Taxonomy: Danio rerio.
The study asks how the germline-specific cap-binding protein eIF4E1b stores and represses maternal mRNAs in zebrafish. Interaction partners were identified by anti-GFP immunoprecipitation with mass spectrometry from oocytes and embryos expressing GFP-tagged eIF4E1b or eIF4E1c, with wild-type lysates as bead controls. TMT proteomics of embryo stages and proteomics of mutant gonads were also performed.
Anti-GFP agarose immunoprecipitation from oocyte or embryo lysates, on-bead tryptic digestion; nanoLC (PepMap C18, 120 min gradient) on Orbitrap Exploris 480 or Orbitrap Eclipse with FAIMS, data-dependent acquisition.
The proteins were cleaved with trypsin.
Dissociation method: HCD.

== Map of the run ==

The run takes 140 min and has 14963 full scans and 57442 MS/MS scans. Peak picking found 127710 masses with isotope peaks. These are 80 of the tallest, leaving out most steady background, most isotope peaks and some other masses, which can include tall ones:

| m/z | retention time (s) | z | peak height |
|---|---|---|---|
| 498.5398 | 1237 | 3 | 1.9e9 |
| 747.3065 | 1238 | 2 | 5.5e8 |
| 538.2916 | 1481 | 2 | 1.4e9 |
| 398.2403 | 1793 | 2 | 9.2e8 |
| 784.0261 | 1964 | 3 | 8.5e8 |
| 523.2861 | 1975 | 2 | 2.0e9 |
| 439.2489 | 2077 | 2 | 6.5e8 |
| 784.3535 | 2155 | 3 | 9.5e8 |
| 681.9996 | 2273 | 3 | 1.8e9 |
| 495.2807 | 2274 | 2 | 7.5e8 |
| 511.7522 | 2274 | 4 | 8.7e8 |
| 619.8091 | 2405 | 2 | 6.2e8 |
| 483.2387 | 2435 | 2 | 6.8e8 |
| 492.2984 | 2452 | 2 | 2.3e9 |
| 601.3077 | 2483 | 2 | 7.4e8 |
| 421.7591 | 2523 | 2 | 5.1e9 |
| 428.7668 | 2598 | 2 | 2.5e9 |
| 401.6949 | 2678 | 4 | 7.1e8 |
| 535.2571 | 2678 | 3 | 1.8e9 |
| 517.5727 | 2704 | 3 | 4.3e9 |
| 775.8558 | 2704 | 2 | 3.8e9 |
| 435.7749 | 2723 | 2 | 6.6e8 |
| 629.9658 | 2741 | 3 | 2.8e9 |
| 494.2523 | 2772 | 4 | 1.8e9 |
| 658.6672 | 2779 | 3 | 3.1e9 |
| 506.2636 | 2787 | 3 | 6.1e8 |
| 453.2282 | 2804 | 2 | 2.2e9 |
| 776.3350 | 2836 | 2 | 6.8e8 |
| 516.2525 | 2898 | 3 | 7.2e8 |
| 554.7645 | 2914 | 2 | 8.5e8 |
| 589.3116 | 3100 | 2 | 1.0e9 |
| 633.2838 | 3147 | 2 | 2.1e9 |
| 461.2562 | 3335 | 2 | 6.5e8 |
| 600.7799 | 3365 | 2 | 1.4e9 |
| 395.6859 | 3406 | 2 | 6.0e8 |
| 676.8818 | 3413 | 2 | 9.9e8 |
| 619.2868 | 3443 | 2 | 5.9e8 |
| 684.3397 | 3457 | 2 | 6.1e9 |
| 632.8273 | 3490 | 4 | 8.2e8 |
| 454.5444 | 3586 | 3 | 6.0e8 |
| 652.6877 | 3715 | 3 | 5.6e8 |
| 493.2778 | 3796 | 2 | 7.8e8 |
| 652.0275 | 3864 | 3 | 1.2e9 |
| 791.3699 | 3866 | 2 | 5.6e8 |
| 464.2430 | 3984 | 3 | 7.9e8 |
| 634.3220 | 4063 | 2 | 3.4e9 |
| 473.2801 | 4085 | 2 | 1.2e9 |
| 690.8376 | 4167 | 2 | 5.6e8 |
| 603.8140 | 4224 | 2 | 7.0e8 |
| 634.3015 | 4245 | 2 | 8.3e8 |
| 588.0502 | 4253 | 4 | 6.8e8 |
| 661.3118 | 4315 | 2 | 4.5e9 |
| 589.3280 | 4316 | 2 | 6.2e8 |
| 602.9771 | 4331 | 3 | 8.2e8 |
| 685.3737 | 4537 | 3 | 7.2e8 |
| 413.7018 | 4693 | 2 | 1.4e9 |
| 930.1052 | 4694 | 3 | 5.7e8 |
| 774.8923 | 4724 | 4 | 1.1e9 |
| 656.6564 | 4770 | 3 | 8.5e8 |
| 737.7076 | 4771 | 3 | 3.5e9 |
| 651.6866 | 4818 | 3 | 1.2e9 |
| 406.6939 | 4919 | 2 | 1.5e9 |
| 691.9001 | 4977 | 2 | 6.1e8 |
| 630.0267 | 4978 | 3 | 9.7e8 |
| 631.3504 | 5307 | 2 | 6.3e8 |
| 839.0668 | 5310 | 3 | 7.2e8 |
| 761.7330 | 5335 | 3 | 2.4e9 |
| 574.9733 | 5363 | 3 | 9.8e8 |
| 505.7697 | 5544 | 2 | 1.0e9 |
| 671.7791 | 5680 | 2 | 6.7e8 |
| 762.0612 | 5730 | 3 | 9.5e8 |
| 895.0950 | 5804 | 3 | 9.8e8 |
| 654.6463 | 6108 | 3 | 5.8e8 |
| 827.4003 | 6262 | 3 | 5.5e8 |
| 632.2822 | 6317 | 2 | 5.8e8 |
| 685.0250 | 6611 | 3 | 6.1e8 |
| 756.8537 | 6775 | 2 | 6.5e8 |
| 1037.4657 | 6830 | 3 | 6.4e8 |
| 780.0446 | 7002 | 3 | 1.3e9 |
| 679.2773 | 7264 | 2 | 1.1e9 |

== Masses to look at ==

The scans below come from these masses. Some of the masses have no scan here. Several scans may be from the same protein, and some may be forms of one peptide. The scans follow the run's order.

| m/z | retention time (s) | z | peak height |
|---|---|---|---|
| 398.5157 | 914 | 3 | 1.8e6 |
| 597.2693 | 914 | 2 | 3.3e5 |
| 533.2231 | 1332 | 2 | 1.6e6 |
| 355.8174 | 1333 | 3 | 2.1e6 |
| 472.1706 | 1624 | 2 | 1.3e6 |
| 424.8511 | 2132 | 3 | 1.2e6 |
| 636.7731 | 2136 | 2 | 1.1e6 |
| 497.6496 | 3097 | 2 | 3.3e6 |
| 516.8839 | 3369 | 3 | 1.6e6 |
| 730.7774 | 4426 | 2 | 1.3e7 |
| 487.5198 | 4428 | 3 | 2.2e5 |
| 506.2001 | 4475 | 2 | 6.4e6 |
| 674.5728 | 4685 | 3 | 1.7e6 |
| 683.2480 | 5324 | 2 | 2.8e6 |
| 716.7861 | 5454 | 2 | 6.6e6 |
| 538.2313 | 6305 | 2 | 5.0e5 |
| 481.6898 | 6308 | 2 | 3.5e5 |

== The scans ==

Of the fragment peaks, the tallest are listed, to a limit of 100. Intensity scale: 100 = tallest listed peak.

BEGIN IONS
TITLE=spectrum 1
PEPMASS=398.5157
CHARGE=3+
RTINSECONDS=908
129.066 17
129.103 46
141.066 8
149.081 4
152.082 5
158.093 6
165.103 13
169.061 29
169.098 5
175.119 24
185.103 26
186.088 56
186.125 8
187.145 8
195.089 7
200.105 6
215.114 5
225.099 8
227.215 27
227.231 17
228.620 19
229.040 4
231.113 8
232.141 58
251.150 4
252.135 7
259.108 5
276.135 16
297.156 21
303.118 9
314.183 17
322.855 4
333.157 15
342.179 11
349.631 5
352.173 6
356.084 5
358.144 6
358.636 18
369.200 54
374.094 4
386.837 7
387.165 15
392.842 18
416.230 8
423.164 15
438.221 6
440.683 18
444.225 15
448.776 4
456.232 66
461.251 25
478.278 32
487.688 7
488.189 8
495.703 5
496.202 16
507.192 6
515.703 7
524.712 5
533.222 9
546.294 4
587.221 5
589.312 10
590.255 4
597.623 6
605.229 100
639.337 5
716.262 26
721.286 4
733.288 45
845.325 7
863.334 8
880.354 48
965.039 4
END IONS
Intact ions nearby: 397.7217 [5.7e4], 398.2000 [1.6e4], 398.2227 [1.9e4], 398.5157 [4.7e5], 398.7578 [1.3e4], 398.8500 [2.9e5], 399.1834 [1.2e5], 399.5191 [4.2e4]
Leading candidate: KGQFQC[+45.9877]SHGR, probability 0.90
Matched peaks: 149.08 b3-NH3^2, 158.09 y1-NH3, 169.10 b2-NH3, 175.12 y1, 185.10 y3^2, 186.09 int GQ, 186.13 b2, 195.09 int HG, 215.11 y2-NH3, 225.10 int SH, 228.62 y4^2, 232.14 y2, 276.14 int QF, 297.16 b3-NH3, 303.12 y5^2, 314.18 b3, 333.16 int GQF, 352.17 y3-NH3, 356.08 int C[+45.9877]SH-H2O, 358.14 y6-H2O^2, 358.64 y6-NH3^2, 369.20 y3, 374.09 int C[+45.9877]SH, 392.84 precursor-NH3^3, 438.22 y4-H2O, 440.68 y7^2, 444.23 b4-NH3, 456.23 y4, 461.25 b4, 495.70 y8-H2O^2, 496.20 y8-NH3^2, 524.71 y9-NH3^2, 533.22 y9^2, 587.22 y5-H2O, 589.31 b5, 605.23 y5, 716.26 y6-NH3, 721.29 b6-NH3, 733.29 y6, 863.33 y7-NH3, 880.35 y7

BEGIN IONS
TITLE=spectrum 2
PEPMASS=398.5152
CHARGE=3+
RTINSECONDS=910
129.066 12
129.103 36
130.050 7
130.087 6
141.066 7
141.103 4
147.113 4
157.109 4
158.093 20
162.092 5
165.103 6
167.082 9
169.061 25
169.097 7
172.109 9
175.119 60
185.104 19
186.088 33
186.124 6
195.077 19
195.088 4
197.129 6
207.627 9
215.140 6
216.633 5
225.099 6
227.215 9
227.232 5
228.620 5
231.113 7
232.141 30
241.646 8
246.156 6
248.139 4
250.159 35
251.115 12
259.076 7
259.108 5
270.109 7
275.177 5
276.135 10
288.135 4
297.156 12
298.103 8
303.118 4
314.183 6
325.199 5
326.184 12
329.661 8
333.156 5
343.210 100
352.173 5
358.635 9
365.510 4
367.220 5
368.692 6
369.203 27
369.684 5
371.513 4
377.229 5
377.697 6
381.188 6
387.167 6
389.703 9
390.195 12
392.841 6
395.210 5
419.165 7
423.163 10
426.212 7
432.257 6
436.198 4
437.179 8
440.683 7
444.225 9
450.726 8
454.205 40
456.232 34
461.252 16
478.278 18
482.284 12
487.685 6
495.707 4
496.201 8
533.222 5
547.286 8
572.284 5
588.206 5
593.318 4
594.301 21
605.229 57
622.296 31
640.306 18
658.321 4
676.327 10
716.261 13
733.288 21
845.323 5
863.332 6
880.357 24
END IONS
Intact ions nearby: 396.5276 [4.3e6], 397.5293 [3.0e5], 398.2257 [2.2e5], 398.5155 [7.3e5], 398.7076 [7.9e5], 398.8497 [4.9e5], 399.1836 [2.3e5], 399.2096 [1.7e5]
The same precursor as scan 1 and at about the same time. Shared peaks include scan 1's y4, y4^2, y5, y5^2, y6, y7, y7^2 and y9^2.
Leading candidate: KGQFQC[+45.9877]SHGR, probability 0.90
Matched peaks: 157.11 y1-H2O, 158.09 y1-NH3, 169.10 b2-NH3, 175.12 y1, 185.10 y3^2, 186.12 b2, 228.62 y4^2, 232.14 y2, 297.16 b3-NH3, 303.12 y5^2, 314.18 b3, 333.16 int GQF, 352.17 y3-NH3, 358.64 y6-NH3^2, 369.20 y3, 392.84 precursor-NH3^3, 440.68 y7^2, 444.23 b4-NH3, 456.23 y4, 461.25 b4, 495.71 y8-H2O^2, 496.20 y8-NH3^2, 533.22 y9^2, 572.28 b5-NH3, 588.21 y5-NH3, 605.23 y5, 716.26 y6-NH3, 733.29 y6, 863.33 y7-NH3, 880.36 y7

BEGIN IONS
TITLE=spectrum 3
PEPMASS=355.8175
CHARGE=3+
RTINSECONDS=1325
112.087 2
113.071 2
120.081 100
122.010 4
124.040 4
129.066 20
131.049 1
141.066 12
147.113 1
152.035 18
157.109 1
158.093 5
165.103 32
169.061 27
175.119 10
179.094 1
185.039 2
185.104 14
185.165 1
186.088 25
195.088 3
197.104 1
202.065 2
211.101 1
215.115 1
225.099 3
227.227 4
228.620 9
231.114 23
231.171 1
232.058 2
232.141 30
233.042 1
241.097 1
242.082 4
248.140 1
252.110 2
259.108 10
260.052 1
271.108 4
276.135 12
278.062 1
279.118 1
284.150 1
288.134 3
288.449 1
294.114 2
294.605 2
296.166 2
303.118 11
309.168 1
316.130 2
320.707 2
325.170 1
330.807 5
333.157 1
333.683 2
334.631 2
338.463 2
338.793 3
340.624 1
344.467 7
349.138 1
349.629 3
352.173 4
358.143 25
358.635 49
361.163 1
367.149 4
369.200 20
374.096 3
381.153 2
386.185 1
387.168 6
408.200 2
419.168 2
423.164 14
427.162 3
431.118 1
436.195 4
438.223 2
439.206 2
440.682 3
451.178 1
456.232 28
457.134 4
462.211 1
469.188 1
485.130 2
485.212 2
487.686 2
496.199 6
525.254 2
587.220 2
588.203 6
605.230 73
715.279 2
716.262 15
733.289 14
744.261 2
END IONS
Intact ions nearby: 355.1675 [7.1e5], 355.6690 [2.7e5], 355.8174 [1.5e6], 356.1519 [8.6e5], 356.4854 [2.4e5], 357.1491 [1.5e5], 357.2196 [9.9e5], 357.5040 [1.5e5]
Against scan 2, this peptide measures about 128.09 Da lighter. Shared peaks include that scan's y3, y3^2, y4, y4^2, y5, y5^2, y6 and y7^2. Moved by the same mass: that scan's b3 to 186.09 (b2 here), b4 to 333.16 (b3 here).
Leading candidate: GQFQC[+45.9877]SHGR, probability 0.90
Matched peaks: 112.09 immonium R-NH3, 120.08 immonium F, 157.11 y1-H2O, 158.09 a2, 169.06 b2-NH3, 175.12 y1, 185.10 y3^2, 186.09 b2, 195.09 int HG, 197.10 int SH-CO, 215.12 y2-NH3, 225.10 int SH, 228.62 y4^2, 232.14 y2, 248.14 int QF-CO, 276.14 int QF, 278.06 int QC[+45.9877], 294.11 y5-H2O^2, 294.61 y5-NH3^2, 303.12 y5^2, 316.13 b3-NH3, 333.16 b3, 352.17 y3-NH3, 358.14 y6-H2O^2, 358.64 y6-NH3^2, 367.15 y6^2, 369.20 y3, 374.10 int C[+45.9877]SH, 431.12 int C[+45.9877]SHG, 438.22 y4-H2O, 439.21 y4-NH3, 440.68 y7^2, 456.23 y4, 496.20 y8-NH3^2, 587.22 y5-H2O, 588.20 y5-NH3, 605.23 y5, 715.28 y6-H2O, 716.26 y6-NH3, 733.29 y6

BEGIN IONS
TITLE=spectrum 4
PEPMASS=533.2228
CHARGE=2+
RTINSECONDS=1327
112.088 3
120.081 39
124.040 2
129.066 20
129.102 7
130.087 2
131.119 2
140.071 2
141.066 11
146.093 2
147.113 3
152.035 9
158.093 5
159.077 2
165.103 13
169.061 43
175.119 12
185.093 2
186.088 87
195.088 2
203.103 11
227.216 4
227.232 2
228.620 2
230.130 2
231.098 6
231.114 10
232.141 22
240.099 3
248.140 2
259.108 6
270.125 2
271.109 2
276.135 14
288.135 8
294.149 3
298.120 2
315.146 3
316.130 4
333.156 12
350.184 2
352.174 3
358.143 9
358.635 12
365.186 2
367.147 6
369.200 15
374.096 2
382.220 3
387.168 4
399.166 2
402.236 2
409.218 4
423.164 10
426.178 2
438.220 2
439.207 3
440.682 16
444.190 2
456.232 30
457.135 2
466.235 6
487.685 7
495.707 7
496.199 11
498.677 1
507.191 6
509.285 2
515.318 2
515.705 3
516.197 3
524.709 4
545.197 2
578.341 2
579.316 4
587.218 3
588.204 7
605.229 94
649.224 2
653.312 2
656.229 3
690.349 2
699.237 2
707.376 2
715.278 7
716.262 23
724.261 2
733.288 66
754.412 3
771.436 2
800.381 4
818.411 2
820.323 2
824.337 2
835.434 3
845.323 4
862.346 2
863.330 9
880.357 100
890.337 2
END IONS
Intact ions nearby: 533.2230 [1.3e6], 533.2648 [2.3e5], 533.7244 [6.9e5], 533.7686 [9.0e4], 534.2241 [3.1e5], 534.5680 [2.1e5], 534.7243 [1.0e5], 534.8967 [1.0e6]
The same neutral mass as scan 3, at another charge and at about the same time. Shared peaks include that scan's y2, y3, y4, y4^2, y5, y6, y6^2 and y7^2.
Leading candidate: GQFQC[+45.9877]SHGR, probability 0.90
Matched peaks: 112.09 immonium R-NH3, 120.08 immonium F, 158.09 a2, 169.06 b2-NH3, 175.12 y1, 186.09 b2, 195.09 int HG, 228.62 y4^2, 232.14 y2, 248.14 int QF-CO, 276.14 int QF, 315.15 b3-H2O, 316.13 b3-NH3, 333.16 b3, 352.17 y3-NH3, 358.14 y6-H2O^2, 358.64 y6-NH3^2, 367.15 y6^2, 369.20 y3, 374.10 int C[+45.9877]SH, 438.22 y4-H2O, 439.21 y4-NH3, 440.68 y7^2, 444.19 b4-NH3, 456.23 y4, 495.71 y8-H2O^2, 496.20 y8-NH3^2, 524.71 precursor-NH3^2, 587.22 y5-H2O, 588.20 y5-NH3, 605.23 y5, 715.28 y6-H2O, 716.26 y6-NH3, 733.29 y6, 862.35 y7-H2O, 863.33 y7-NH3, 880.36 y7

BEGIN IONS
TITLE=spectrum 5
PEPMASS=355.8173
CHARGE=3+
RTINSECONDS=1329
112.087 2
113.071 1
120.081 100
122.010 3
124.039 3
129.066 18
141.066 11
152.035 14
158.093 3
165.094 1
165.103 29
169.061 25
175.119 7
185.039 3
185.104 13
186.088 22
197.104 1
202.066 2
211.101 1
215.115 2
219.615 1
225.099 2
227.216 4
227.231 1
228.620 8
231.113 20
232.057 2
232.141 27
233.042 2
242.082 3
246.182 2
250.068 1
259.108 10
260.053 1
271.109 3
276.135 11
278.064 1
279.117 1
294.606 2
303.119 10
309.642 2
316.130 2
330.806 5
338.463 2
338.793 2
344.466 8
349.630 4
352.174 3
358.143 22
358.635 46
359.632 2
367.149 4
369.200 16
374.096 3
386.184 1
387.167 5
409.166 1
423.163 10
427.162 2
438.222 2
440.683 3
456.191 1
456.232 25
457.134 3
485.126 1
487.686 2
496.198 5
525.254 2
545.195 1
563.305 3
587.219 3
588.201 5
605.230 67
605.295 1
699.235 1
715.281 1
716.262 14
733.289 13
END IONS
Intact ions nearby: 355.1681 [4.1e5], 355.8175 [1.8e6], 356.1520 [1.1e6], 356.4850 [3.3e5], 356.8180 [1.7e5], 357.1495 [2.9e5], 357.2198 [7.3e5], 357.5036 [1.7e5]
Same precursor as scan 3 and at about the same time. Recurring here: that scan's y3^2, y4, y4^2, y5, y5^2, y6, y6^2 and y7^2.
Leading candidate: GQFQC[+45.9877]SHGR, probability 0.90
Matched peaks: 112.09 immonium R-NH3, 120.08 immonium F, 158.09 a2, 169.06 b2-NH3, 175.12 y1, 185.10 y3^2, 186.09 b2, 197.10 int SH-CO, 215.12 y2-NH3, 219.62 y4-H2O^2, 225.10 int SH, 228.62 y4^2, 232.14 y2, 250.07 int QC[+45.9877]-CO, 276.14 int QF, 278.06 int QC[+45.9877], 294.61 y5-NH3^2, 303.12 y5^2, 316.13 b3-NH3, 352.17 y3-NH3, 358.14 y6-H2O^2, 358.64 y6-NH3^2, 367.15 y6^2, 369.20 y3, 374.10 int C[+45.9877]SH, 438.22 y4-H2O, 440.68 y7^2, 456.23 y4, 496.20 y8-NH3^2, 587.22 y5-H2O, 588.20 y5-NH3, 605.23 y5, 715.28 y6-H2O, 716.26 y6-NH3, 733.29 y6

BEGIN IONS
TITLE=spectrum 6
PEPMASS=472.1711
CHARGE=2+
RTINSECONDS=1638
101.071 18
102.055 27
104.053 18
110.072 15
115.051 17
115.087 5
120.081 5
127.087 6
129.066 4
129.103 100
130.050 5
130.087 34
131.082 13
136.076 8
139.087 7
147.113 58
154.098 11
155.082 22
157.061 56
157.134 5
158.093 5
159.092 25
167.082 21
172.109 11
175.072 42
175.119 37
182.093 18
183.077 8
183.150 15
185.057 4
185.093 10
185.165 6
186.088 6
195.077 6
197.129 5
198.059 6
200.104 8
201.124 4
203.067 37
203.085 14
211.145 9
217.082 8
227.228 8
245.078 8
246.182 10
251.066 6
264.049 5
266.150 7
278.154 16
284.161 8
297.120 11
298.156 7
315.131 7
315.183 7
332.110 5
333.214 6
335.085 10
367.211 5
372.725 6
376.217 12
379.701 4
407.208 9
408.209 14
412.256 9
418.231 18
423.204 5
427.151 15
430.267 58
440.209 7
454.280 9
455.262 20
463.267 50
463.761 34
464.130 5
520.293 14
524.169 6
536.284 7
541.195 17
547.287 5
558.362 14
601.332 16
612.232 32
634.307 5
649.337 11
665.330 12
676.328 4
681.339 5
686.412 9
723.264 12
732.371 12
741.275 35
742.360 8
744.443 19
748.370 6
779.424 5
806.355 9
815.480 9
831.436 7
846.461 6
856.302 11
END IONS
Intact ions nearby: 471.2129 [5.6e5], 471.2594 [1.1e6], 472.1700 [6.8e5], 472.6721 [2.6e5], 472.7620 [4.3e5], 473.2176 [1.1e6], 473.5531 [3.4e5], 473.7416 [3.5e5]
Leading candidate: SDEANC[+45.9877]MK, probability 0.90
Matched peaks: 102.06 immonium E, 104.05 immonium M, 129.10 y1-H2O, 130.09 y1-NH3, 147.11 y1, 175.07 a2, 185.06 b2-H2O, 203.07 b2, 278.15 y2, 297.12 int EAN-H2O, 315.13 int EAN, 332.11 b3, 335.09 int ANC[+45.9877], 427.15 y3, 464.13 int EANC[+45.9877], 524.17 y4-NH3, 541.20 y4, 612.23 y5, 723.26 y6-H2O, 741.28 y6, 856.30 y7

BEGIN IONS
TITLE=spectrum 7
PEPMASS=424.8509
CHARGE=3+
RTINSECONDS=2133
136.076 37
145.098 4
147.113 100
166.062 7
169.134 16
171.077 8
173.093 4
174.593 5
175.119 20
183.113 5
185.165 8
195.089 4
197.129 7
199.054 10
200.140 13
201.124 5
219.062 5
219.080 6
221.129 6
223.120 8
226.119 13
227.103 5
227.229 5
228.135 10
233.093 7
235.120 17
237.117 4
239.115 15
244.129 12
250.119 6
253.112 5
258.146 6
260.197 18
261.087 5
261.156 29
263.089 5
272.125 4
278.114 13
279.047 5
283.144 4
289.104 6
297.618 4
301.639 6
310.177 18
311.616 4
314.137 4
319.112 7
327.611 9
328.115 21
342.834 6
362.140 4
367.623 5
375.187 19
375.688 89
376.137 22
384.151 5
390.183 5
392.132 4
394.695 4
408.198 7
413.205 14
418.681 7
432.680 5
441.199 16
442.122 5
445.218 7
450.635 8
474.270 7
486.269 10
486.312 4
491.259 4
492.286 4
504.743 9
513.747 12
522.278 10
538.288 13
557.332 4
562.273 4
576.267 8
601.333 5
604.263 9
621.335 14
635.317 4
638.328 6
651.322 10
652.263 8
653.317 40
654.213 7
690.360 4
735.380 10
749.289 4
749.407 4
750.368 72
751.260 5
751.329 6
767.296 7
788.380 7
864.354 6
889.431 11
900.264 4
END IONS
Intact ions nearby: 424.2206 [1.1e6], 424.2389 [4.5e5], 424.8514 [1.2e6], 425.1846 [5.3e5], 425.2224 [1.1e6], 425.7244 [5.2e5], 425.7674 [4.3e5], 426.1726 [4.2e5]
Leading candidate: C[+45.9877]PHTHEC[+45.9877]LLK, probability 0.90
Matched peaks: 147.11 y1, 219.06 a2, 260.20 y2, 311.62 b5^2, 342.83 y8^3, 375.19 y9^3, 376.14 b6^2, 392.13 int EC[+45.9877]L, 394.70 y6^2, 445.22 y7^2, 450.64 b7^2, 504.74 y8-H2O^2, 513.75 y8^2, 522.28 y4, 562.27 y9^2, 651.32 y5, 751.26 b6, 788.38 y6, 889.43 y7, 900.26 b7

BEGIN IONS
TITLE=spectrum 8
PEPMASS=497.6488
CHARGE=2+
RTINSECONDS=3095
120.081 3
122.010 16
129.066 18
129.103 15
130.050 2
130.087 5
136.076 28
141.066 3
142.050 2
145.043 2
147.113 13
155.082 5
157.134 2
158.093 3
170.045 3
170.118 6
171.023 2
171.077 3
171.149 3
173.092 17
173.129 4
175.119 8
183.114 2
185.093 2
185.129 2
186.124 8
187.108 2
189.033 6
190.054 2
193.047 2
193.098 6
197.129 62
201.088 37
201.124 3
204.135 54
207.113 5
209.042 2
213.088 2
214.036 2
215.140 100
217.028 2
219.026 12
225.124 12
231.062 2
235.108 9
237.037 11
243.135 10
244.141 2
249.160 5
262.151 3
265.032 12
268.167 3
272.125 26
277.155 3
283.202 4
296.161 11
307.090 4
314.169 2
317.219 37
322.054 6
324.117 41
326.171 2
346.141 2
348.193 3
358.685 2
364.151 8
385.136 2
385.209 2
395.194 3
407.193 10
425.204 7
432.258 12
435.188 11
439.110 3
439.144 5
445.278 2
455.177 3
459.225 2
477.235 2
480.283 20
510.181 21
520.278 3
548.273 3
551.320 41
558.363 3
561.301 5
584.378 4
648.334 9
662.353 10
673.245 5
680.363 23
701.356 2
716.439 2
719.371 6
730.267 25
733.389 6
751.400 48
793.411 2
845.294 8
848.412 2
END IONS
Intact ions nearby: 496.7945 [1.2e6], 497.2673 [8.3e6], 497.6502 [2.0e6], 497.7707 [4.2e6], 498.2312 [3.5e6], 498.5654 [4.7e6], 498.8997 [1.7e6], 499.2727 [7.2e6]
Leading candidate: C[+45.9877]DGYADC[+45.9877]R, probability 0.90
Matched peaks: 122.01 a1, 136.08 immonium Y, 158.09 y1-NH3, 175.12 y1, 237.04 a2, 265.03 b2, 307.09 y2-NH3, 322.05 b3, 324.12 y2, 439.14 y3, 510.18 y4, 673.25 y5, 730.27 y6, 845.29 y7
Likely co-fragmented peptide: EIAEAYLGK, charge 2, m/z 497.27; its peaks: 147.11 y1, 204.14 y2, 243.14 b2, 317.22 y3, 480.28 y4, 551.32 y5, 680.36 y6, 751.40 y7

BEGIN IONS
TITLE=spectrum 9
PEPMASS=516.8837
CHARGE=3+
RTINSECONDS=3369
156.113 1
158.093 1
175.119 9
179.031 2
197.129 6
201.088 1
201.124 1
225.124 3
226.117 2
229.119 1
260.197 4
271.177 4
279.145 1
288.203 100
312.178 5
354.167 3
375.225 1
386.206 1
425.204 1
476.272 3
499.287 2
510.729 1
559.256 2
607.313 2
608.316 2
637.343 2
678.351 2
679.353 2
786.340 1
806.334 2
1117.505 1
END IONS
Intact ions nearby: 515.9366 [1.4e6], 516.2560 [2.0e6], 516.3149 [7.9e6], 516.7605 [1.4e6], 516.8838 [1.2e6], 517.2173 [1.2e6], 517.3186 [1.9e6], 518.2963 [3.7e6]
Leading candidate: GC[+45.9877]PQPPHC[+45.9877]PLDHR, probability 0.90
Matched peaks: 158.09 y1-NH3, 175.12 y1, 179.03 a2, 312.18 y2, 510.73 y8^2, 559.26 y9^2, 637.34 y5, 786.34 y6, 1117.51 y9

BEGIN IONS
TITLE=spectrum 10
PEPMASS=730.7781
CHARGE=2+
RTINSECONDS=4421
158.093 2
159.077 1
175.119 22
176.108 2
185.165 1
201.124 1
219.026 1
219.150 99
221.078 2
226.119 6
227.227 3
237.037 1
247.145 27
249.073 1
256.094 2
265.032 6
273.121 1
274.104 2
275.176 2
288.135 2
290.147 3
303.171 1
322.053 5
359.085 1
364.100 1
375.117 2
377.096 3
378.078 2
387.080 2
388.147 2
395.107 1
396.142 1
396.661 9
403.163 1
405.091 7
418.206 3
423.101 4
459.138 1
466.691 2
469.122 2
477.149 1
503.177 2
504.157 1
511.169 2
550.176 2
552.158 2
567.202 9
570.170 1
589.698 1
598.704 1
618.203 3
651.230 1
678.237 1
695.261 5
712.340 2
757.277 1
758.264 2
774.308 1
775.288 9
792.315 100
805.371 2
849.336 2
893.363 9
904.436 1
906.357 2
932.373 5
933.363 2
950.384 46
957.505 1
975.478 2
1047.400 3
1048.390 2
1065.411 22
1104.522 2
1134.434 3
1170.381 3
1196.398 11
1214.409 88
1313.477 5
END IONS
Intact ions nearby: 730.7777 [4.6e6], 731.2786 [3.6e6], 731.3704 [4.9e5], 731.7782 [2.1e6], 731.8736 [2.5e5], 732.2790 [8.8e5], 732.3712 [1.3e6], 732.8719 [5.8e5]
Leading candidate: FVC[+45.9877]DGTPQC[+45.9877]QDR, probability 0.90
Matched peaks: 158.09 y1-NH3, 159.08 int GT, 175.12 y1, 219.15 a2, 221.08 int VC[+45.9877]-CO, 226.12 int PQ, 237.04 int C[+45.9877]D-CO, 247.15 b2, 249.07 int VC[+45.9877], 256.09 int DGT-H2O, 265.03 int C[+45.9877]D, 273.12 y2-NH3, 274.10 int DGT, 290.15 y2, 322.05 int C[+45.9877]DG, 364.10 int VC[+45.9877]D, 375.12 int PQC[+45.9877], 388.15 y6-NH3^2, 396.14 b3, 396.66 y6^2, 418.21 y3, 423.10 int C[+45.9877]DGT, 466.69 y8-H2O^2, 503.18 int PQC[+45.9877]Q, 511.17 b4, 550.18 b5-H2O, 567.20 y4, 598.70 y10-H2O^2, 618.20 int PQC[+45.9877]QD, 651.23 b6-H2O, 678.24 y5-NH3, 695.26 y5, 774.31 y6-H2O, 775.29 y6-NH3, 792.32 y6, 893.36 y7, 932.37 y8-H2O, 933.36 y8-NH3, 950.38 y8, 1047.40 y9-H2O, 1048.39 y9-NH3, 1065.41 y9, 1196.40 y10-H2O, 1214.41 y10, 1313.48 y11

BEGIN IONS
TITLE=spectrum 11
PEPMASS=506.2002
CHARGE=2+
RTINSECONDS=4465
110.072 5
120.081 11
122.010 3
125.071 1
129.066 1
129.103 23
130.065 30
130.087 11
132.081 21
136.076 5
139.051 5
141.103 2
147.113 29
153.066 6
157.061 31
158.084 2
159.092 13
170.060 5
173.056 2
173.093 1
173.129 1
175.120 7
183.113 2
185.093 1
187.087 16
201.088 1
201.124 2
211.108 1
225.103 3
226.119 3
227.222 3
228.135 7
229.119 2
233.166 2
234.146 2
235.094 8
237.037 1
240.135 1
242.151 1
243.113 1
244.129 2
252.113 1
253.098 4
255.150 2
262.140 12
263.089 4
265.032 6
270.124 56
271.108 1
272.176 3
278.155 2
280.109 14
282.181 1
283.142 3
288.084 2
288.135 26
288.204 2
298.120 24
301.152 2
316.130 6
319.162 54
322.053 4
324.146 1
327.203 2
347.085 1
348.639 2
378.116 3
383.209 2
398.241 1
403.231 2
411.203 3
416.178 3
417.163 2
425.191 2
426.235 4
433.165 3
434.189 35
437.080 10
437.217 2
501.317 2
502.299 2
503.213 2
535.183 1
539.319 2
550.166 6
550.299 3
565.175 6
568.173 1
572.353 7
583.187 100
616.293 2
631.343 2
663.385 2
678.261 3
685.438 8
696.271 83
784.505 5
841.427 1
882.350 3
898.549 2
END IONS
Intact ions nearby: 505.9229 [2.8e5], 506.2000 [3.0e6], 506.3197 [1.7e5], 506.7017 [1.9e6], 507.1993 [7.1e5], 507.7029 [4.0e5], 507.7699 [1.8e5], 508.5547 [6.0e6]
Leading candidate: EWLC[+45.9877]DGDK, probability 0.90
Matched peaks: 129.10 y1-H2O, 130.09 y1-NH3, 147.11 y1, 159.09 immonium W, 173.06 int DG, 235.09 int LC[+45.9877]-CO, 237.04 int C[+45.9877]D-CO, 244.13 y2-H2O, 262.14 y2, 263.09 int LC[+45.9877], 265.03 int C[+45.9877]D, 288.08 int DGD, 288.14 a2, 298.12 b2-H2O, 301.15 y3-H2O, 316.13 b2, 319.16 y3, 322.05 int C[+45.9877]DG, 348.64 y6^2, 378.12 int LC[+45.9877]D, 411.20 b3-H2O, 416.18 y4-H2O, 417.16 y4-NH3, 433.17 y7-NH3^2, 434.19 y4, 437.08 int C[+45.9877]DGD, 565.18 y5-H2O, 583.19 y5, 678.26 y6-H2O, 696.27 y6, 882.35 y7

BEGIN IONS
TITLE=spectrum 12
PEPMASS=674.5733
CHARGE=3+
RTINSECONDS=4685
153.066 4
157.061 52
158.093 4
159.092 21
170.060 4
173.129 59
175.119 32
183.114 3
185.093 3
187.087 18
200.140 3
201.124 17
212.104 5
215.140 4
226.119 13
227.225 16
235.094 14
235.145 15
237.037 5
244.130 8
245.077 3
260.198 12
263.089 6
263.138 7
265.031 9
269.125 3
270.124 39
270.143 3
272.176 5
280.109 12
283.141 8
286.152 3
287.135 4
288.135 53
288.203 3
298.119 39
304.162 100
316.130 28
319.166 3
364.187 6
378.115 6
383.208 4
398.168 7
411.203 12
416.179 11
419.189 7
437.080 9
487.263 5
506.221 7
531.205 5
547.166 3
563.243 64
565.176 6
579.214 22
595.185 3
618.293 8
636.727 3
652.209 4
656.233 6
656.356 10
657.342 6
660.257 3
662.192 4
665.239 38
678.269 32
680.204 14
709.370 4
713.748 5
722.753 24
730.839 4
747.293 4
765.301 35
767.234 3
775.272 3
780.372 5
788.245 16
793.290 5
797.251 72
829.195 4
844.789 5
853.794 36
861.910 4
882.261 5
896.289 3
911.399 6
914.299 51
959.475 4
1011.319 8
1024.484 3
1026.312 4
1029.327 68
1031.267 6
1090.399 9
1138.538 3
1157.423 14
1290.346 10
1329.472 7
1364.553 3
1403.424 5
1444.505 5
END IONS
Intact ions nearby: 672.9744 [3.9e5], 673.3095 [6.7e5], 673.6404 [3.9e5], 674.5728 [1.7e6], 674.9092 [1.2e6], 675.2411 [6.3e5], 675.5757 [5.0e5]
Relative to scan 11, this peptide measures about 1010.31 Da heavier. Shared peaks include scan 11's b2. Moved by the same mass, divided by the ion's charge: that scan's y1 to 1157.42 (y10 here), y3 to 1329.47 (y12 here), y4 to 1444.51 (y13 here), y6^2 to 853.79 (y15^2 here).
Leading candidate: EWLC[+45.9877]DGDKDC[+45.9877]SDGSDER, probability 0.90
Matched peaks: 158.09 y1-NH3, 159.09 immonium W, 175.12 y1, 235.09 int LC[+45.9877]-CO, 237.04 int C[+45.9877]S, 244.13 int DK, 245.08 int DE, 263.09 int LC[+45.9877], 265.03 int C[+45.9877]D, 286.15 y2-H2O, 287.14 y2-NH3, 288.14 a2, 298.12 b2-H2O, 304.16 y2, 316.13 b2, 378.12 int LC[+45.9877]D, 411.20 b3-H2O, 416.18 int DGDK, 419.19 y3, 437.08 int C[+45.9877]DGD, 506.22 y4, 563.24 y5, 579.21 y10^2, 636.73 y11^2, 656.23 y12-H2O^2, 660.26 y6-H2O, 665.24 y12^2, 678.27 y6, 713.75 y13-H2O^2, 722.75 y13^2, 747.29 y7-H2O, 765.30 y7, 788.25 y14-H2O^2, 797.25 y14^2, 844.79 y15-H2O^2, 853.79 y15^2, 896.29 y8-H2O, 914.30 y8, 1011.32 y9-H2O, 1029.33 y9, 1090.40 b9-H2O, 1157.42 y10, 1329.47 y12, 1444.51 y13

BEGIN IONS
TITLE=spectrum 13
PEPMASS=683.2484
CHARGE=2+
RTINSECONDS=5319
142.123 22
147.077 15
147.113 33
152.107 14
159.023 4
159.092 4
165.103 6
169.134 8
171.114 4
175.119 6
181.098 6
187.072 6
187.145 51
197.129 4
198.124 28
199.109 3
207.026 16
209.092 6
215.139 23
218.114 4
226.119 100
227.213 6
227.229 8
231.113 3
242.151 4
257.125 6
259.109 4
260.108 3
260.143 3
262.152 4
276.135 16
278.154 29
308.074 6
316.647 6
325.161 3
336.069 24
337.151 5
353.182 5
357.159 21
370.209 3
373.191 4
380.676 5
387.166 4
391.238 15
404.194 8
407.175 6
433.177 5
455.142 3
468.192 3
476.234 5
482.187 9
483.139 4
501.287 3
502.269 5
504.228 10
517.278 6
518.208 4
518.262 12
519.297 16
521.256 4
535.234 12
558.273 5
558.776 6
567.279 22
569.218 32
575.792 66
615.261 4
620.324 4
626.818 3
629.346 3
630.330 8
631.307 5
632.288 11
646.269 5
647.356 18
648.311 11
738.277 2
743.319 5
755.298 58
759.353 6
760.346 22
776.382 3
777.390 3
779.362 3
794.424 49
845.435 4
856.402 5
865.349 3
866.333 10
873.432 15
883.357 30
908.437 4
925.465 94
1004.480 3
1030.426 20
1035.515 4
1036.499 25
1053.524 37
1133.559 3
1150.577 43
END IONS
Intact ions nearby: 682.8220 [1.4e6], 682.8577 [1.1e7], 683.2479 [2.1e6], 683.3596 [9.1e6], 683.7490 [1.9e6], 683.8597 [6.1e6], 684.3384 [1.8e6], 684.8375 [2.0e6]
Leading candidate: C[+45.9877]GEFQWSC[+45.9877]ASR, probability 0.90
Matched peaks: 159.09 immonium W, 175.12 y1, 207.03 b2, 262.15 y2, 308.07 a3, 336.07 b3, 433.18 y7-H2O^2, 455.14 a4, 482.19 y4, 483.14 b4, 569.22 y5, 738.28 y6-NH3, 755.30 y6, 865.35 y7-H2O, 866.33 y7-NH3, 883.36 y7, 1030.43 y8
Likely co-fragmented peptide: LTPQMFQQLMK, charge 2, m/z 682.86; its peaks: 147.11 y1, 215.14 b2, 278.15 y2, 391.24 y3, 519.30 y4, 647.36 y5, 794.42 y6, 925.47 y7, 1053.52 y8, 1150.58 y9

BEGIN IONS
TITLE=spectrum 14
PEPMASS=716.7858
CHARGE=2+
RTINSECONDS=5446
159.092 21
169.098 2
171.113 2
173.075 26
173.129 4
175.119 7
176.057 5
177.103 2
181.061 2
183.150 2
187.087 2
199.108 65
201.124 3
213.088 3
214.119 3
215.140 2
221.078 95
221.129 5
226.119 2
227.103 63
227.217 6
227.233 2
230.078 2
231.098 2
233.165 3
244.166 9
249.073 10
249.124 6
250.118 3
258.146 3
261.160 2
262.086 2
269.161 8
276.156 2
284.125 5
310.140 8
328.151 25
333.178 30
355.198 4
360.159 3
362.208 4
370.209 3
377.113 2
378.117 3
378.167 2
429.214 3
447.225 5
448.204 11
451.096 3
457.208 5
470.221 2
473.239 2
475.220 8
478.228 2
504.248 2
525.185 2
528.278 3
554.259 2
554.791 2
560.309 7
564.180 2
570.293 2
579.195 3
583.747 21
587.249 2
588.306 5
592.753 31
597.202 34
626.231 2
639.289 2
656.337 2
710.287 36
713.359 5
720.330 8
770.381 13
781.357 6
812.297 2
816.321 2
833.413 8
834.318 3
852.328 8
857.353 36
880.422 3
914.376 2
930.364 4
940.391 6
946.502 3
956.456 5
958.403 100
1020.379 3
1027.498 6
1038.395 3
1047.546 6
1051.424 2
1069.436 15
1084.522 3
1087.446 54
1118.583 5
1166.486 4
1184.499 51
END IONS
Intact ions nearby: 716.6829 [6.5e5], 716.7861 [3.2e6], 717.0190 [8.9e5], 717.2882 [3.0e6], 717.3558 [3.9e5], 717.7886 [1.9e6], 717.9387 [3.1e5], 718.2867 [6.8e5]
Leading candidate: C[+45.9877]VPETFLC[+45.9877]DGEK, probability 0.90
Matched peaks: 199.11 int PE-CO, 213.09 int ET-H2O, 221.08 a2, 221.13 int TF-CO, 227.10 int PE, 231.10 int ET, 233.17 int FL-CO, 249.07 b2, 249.12 int TF, 258.15 y2-H2O, 261.16 int FL, 276.16 y2, 310.14 int PET-H2O, 328.15 int PET, 333.18 y3, 360.16 int ETF-H2O, 362.21 int TFL, 378.12 int LC[+45.9877]D, 378.17 int ETF, 448.20 y4, 451.10 int C[+45.9877]DGE, 475.22 int PETF, 525.19 int FLC[+45.9877]D, 579.20 y5-H2O, 583.75 y10-H2O^2, 588.31 int PETFL, 592.75 y10^2, 597.20 y5, 710.29 y6, 857.35 y7, 940.39 y8-H2O, 958.40 y8, 1069.44 y9-H2O, 1087.45 y9, 1166.49 y10-H2O, 1184.50 y10
Likely co-fragmented peptide: DKITGQSLGYGFVNYMEPK, charge 3, m/z 716.36; its peaks: 244.17 y2, 504.25 y4, 781.36 y6, 880.42 y7, 1027.50 y8, 1084.52 y9

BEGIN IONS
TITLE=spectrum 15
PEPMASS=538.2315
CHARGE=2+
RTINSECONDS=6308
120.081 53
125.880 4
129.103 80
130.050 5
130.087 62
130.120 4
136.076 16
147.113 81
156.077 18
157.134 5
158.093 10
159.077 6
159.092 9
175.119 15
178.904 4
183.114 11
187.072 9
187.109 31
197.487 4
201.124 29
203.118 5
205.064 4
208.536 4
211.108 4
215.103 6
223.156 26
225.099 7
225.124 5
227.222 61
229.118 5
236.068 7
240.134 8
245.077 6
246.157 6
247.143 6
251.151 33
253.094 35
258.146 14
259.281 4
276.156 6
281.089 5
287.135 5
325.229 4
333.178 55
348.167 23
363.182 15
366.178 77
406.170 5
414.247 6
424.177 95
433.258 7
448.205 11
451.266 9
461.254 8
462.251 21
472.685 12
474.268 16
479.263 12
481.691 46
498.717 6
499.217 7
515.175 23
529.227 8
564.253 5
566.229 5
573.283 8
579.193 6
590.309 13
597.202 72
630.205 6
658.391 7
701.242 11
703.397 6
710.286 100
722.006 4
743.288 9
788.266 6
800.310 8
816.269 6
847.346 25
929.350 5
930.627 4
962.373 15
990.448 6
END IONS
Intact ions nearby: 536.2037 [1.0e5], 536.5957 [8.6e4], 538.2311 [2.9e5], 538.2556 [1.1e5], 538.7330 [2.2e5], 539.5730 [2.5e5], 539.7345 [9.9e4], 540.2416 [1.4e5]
Leading candidate: LDHLC[+45.9877]DGEK, probability 0.90
Matched peaks: 129.10 y1-H2O, 130.09 y1-NH3, 147.11 y1, 159.08 int GE-CO, 187.07 int GE, 201.12 a2, 211.11 b2-H2O, 223.16 int HL-CO, 225.10 int DH-CO, 229.12 b2, 240.13 b4^2, 251.15 int HL, 253.09 int DH, 258.15 y2-H2O, 276.16 y2, 333.18 y3, 348.17 b3-H2O, 366.18 b3, 424.18 y7^2, 448.21 y4, 451.27 a4, 461.25 b4-H2O, 472.69 y8-H2O^2, 479.26 b4, 481.69 y8^2, 515.18 int DHLC[+45.9877], 529.23 precursor-H2O^2, 579.19 y5-H2O, 597.20 y5, 710.29 y6, 743.29 b6, 800.31 b7, 847.35 y7, 929.35 b8, 962.37 y8

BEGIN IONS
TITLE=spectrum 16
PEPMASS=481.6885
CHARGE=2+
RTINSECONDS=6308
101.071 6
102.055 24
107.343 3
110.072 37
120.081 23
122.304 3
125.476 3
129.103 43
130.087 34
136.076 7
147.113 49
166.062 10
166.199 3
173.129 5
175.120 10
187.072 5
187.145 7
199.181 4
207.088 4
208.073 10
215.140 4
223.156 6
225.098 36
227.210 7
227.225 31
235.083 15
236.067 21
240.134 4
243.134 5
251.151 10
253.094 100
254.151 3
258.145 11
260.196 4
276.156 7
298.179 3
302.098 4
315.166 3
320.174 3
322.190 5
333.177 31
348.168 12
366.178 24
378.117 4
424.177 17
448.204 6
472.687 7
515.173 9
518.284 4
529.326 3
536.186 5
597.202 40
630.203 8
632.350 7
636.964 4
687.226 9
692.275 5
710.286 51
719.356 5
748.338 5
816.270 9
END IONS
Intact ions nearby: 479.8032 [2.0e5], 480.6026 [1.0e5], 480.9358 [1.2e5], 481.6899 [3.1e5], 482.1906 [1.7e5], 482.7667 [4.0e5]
Against scan 15, this peptide measures about 113.09 Da lighter. Recurring here: scan 15's y1, y2, y3, y4, y5, y6 and y7^2. Shifted by that mass: scan 15's b3 to 253.09 (b2 here), b4 to 366.18 (b3 here), b6 to 630.20 (b5 here), b7 to 687.23 (b6 here), b8 to 816.27 (b7 here).
Leading candidate: DHLC[+45.9877]DGEK, probability 0.90
Matched peaks: 102.06 immonium E, 110.07 immonium H, 129.10 y1-H2O, 130.09 y1-NH3, 147.11 y1, 187.07 int GE, 223.16 int HL-CO, 225.10 a2, 235.08 b2-H2O, 251.15 int HL, 253.09 b2, 258.15 y2-H2O, 276.16 y2, 302.10 int DGE, 315.17 y3-H2O, 333.18 y3, 348.17 b3-H2O, 366.18 b3, 378.12 int LC[+45.9877]D, 424.18 y7^2, 448.20 y4, 472.69 precursor-H2O^2, 515.17 b4, 597.20 y5, 630.20 b5, 687.23 b6, 692.28 y6-H2O, 710.29 y6, 816.27 b7

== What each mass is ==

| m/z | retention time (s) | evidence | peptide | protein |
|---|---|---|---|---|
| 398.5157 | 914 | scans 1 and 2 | KGQFQC[+45.9877]SHGR | si:dkey-88l16.3 |
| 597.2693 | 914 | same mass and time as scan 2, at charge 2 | KGQFQC[+45.9877]SHGR | si:dkey-88l16.3 |
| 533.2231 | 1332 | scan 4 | GQFQC[+45.9877]SHGR | si:dkey-88l16.3 |
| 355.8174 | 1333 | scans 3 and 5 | GQFQC[+45.9877]SHGR | si:dkey-88l16.3 |
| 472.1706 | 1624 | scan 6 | SDEANC[+45.9877]MK | si:dkey-88l16.3 |
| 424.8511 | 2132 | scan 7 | C[+45.9877]PHTHEC[+45.9877]LLK | si:dkey-88l16.3 |
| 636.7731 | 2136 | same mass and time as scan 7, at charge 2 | C[+45.9877]PHTHEC[+45.9877]LLK | si:dkey-88l16.3 |
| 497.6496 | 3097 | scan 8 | C[+45.9877]DGYADC[+45.9877]R | si:dkey-88l16.3 |
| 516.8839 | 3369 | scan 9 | GC[+45.9877]PQPPHC[+45.9877]PLDHR | si:dkey-88l16.3 |
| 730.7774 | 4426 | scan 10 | FVC[+45.9877]DGTPQC[+45.9877]QDR | si:dkey-88l16.3 |
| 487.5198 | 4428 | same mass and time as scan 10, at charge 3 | FVC[+45.9877]DGTPQC[+45.9877]QDR | si:dkey-88l16.3 |
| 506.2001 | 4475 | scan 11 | EWLC[+45.9877]DGDK | si:dkey-88l16.3 |
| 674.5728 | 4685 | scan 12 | EWLC[+45.9877]DGDKDC[+45.9877]SDGSDER | si:dkey-88l16.3 |
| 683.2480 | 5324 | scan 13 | C[+45.9877]GEFQWSC[+45.9877]ASR | si:dkey-88l16.3 |
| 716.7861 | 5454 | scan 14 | C[+45.9877]VPETFLC[+45.9877]DGEK | si:dkey-88l16.3 |
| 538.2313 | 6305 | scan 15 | LDHLC[+45.9877]DGEK | si:dkey-88l16.3 |
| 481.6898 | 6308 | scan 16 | DHLC[+45.9877]DGEK | si:dkey-88l16.3 |

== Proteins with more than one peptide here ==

- Scans 1, 2, 3, 4, 5, 6, 7, 8, 9, 10, 11, 12, 13, 14, 15 and 16: 13 peptides of Uncharacterized protein si:dkey-88l16.3 isoform X1 (si:dkey-88l16.3, A0AC58GLH5). These scans cover residues 2731-2739, 2756-2765, 2772-2791, 2806-2817, 2852-2859, 2866-2905 and 2914-2924 of its 3896 residues.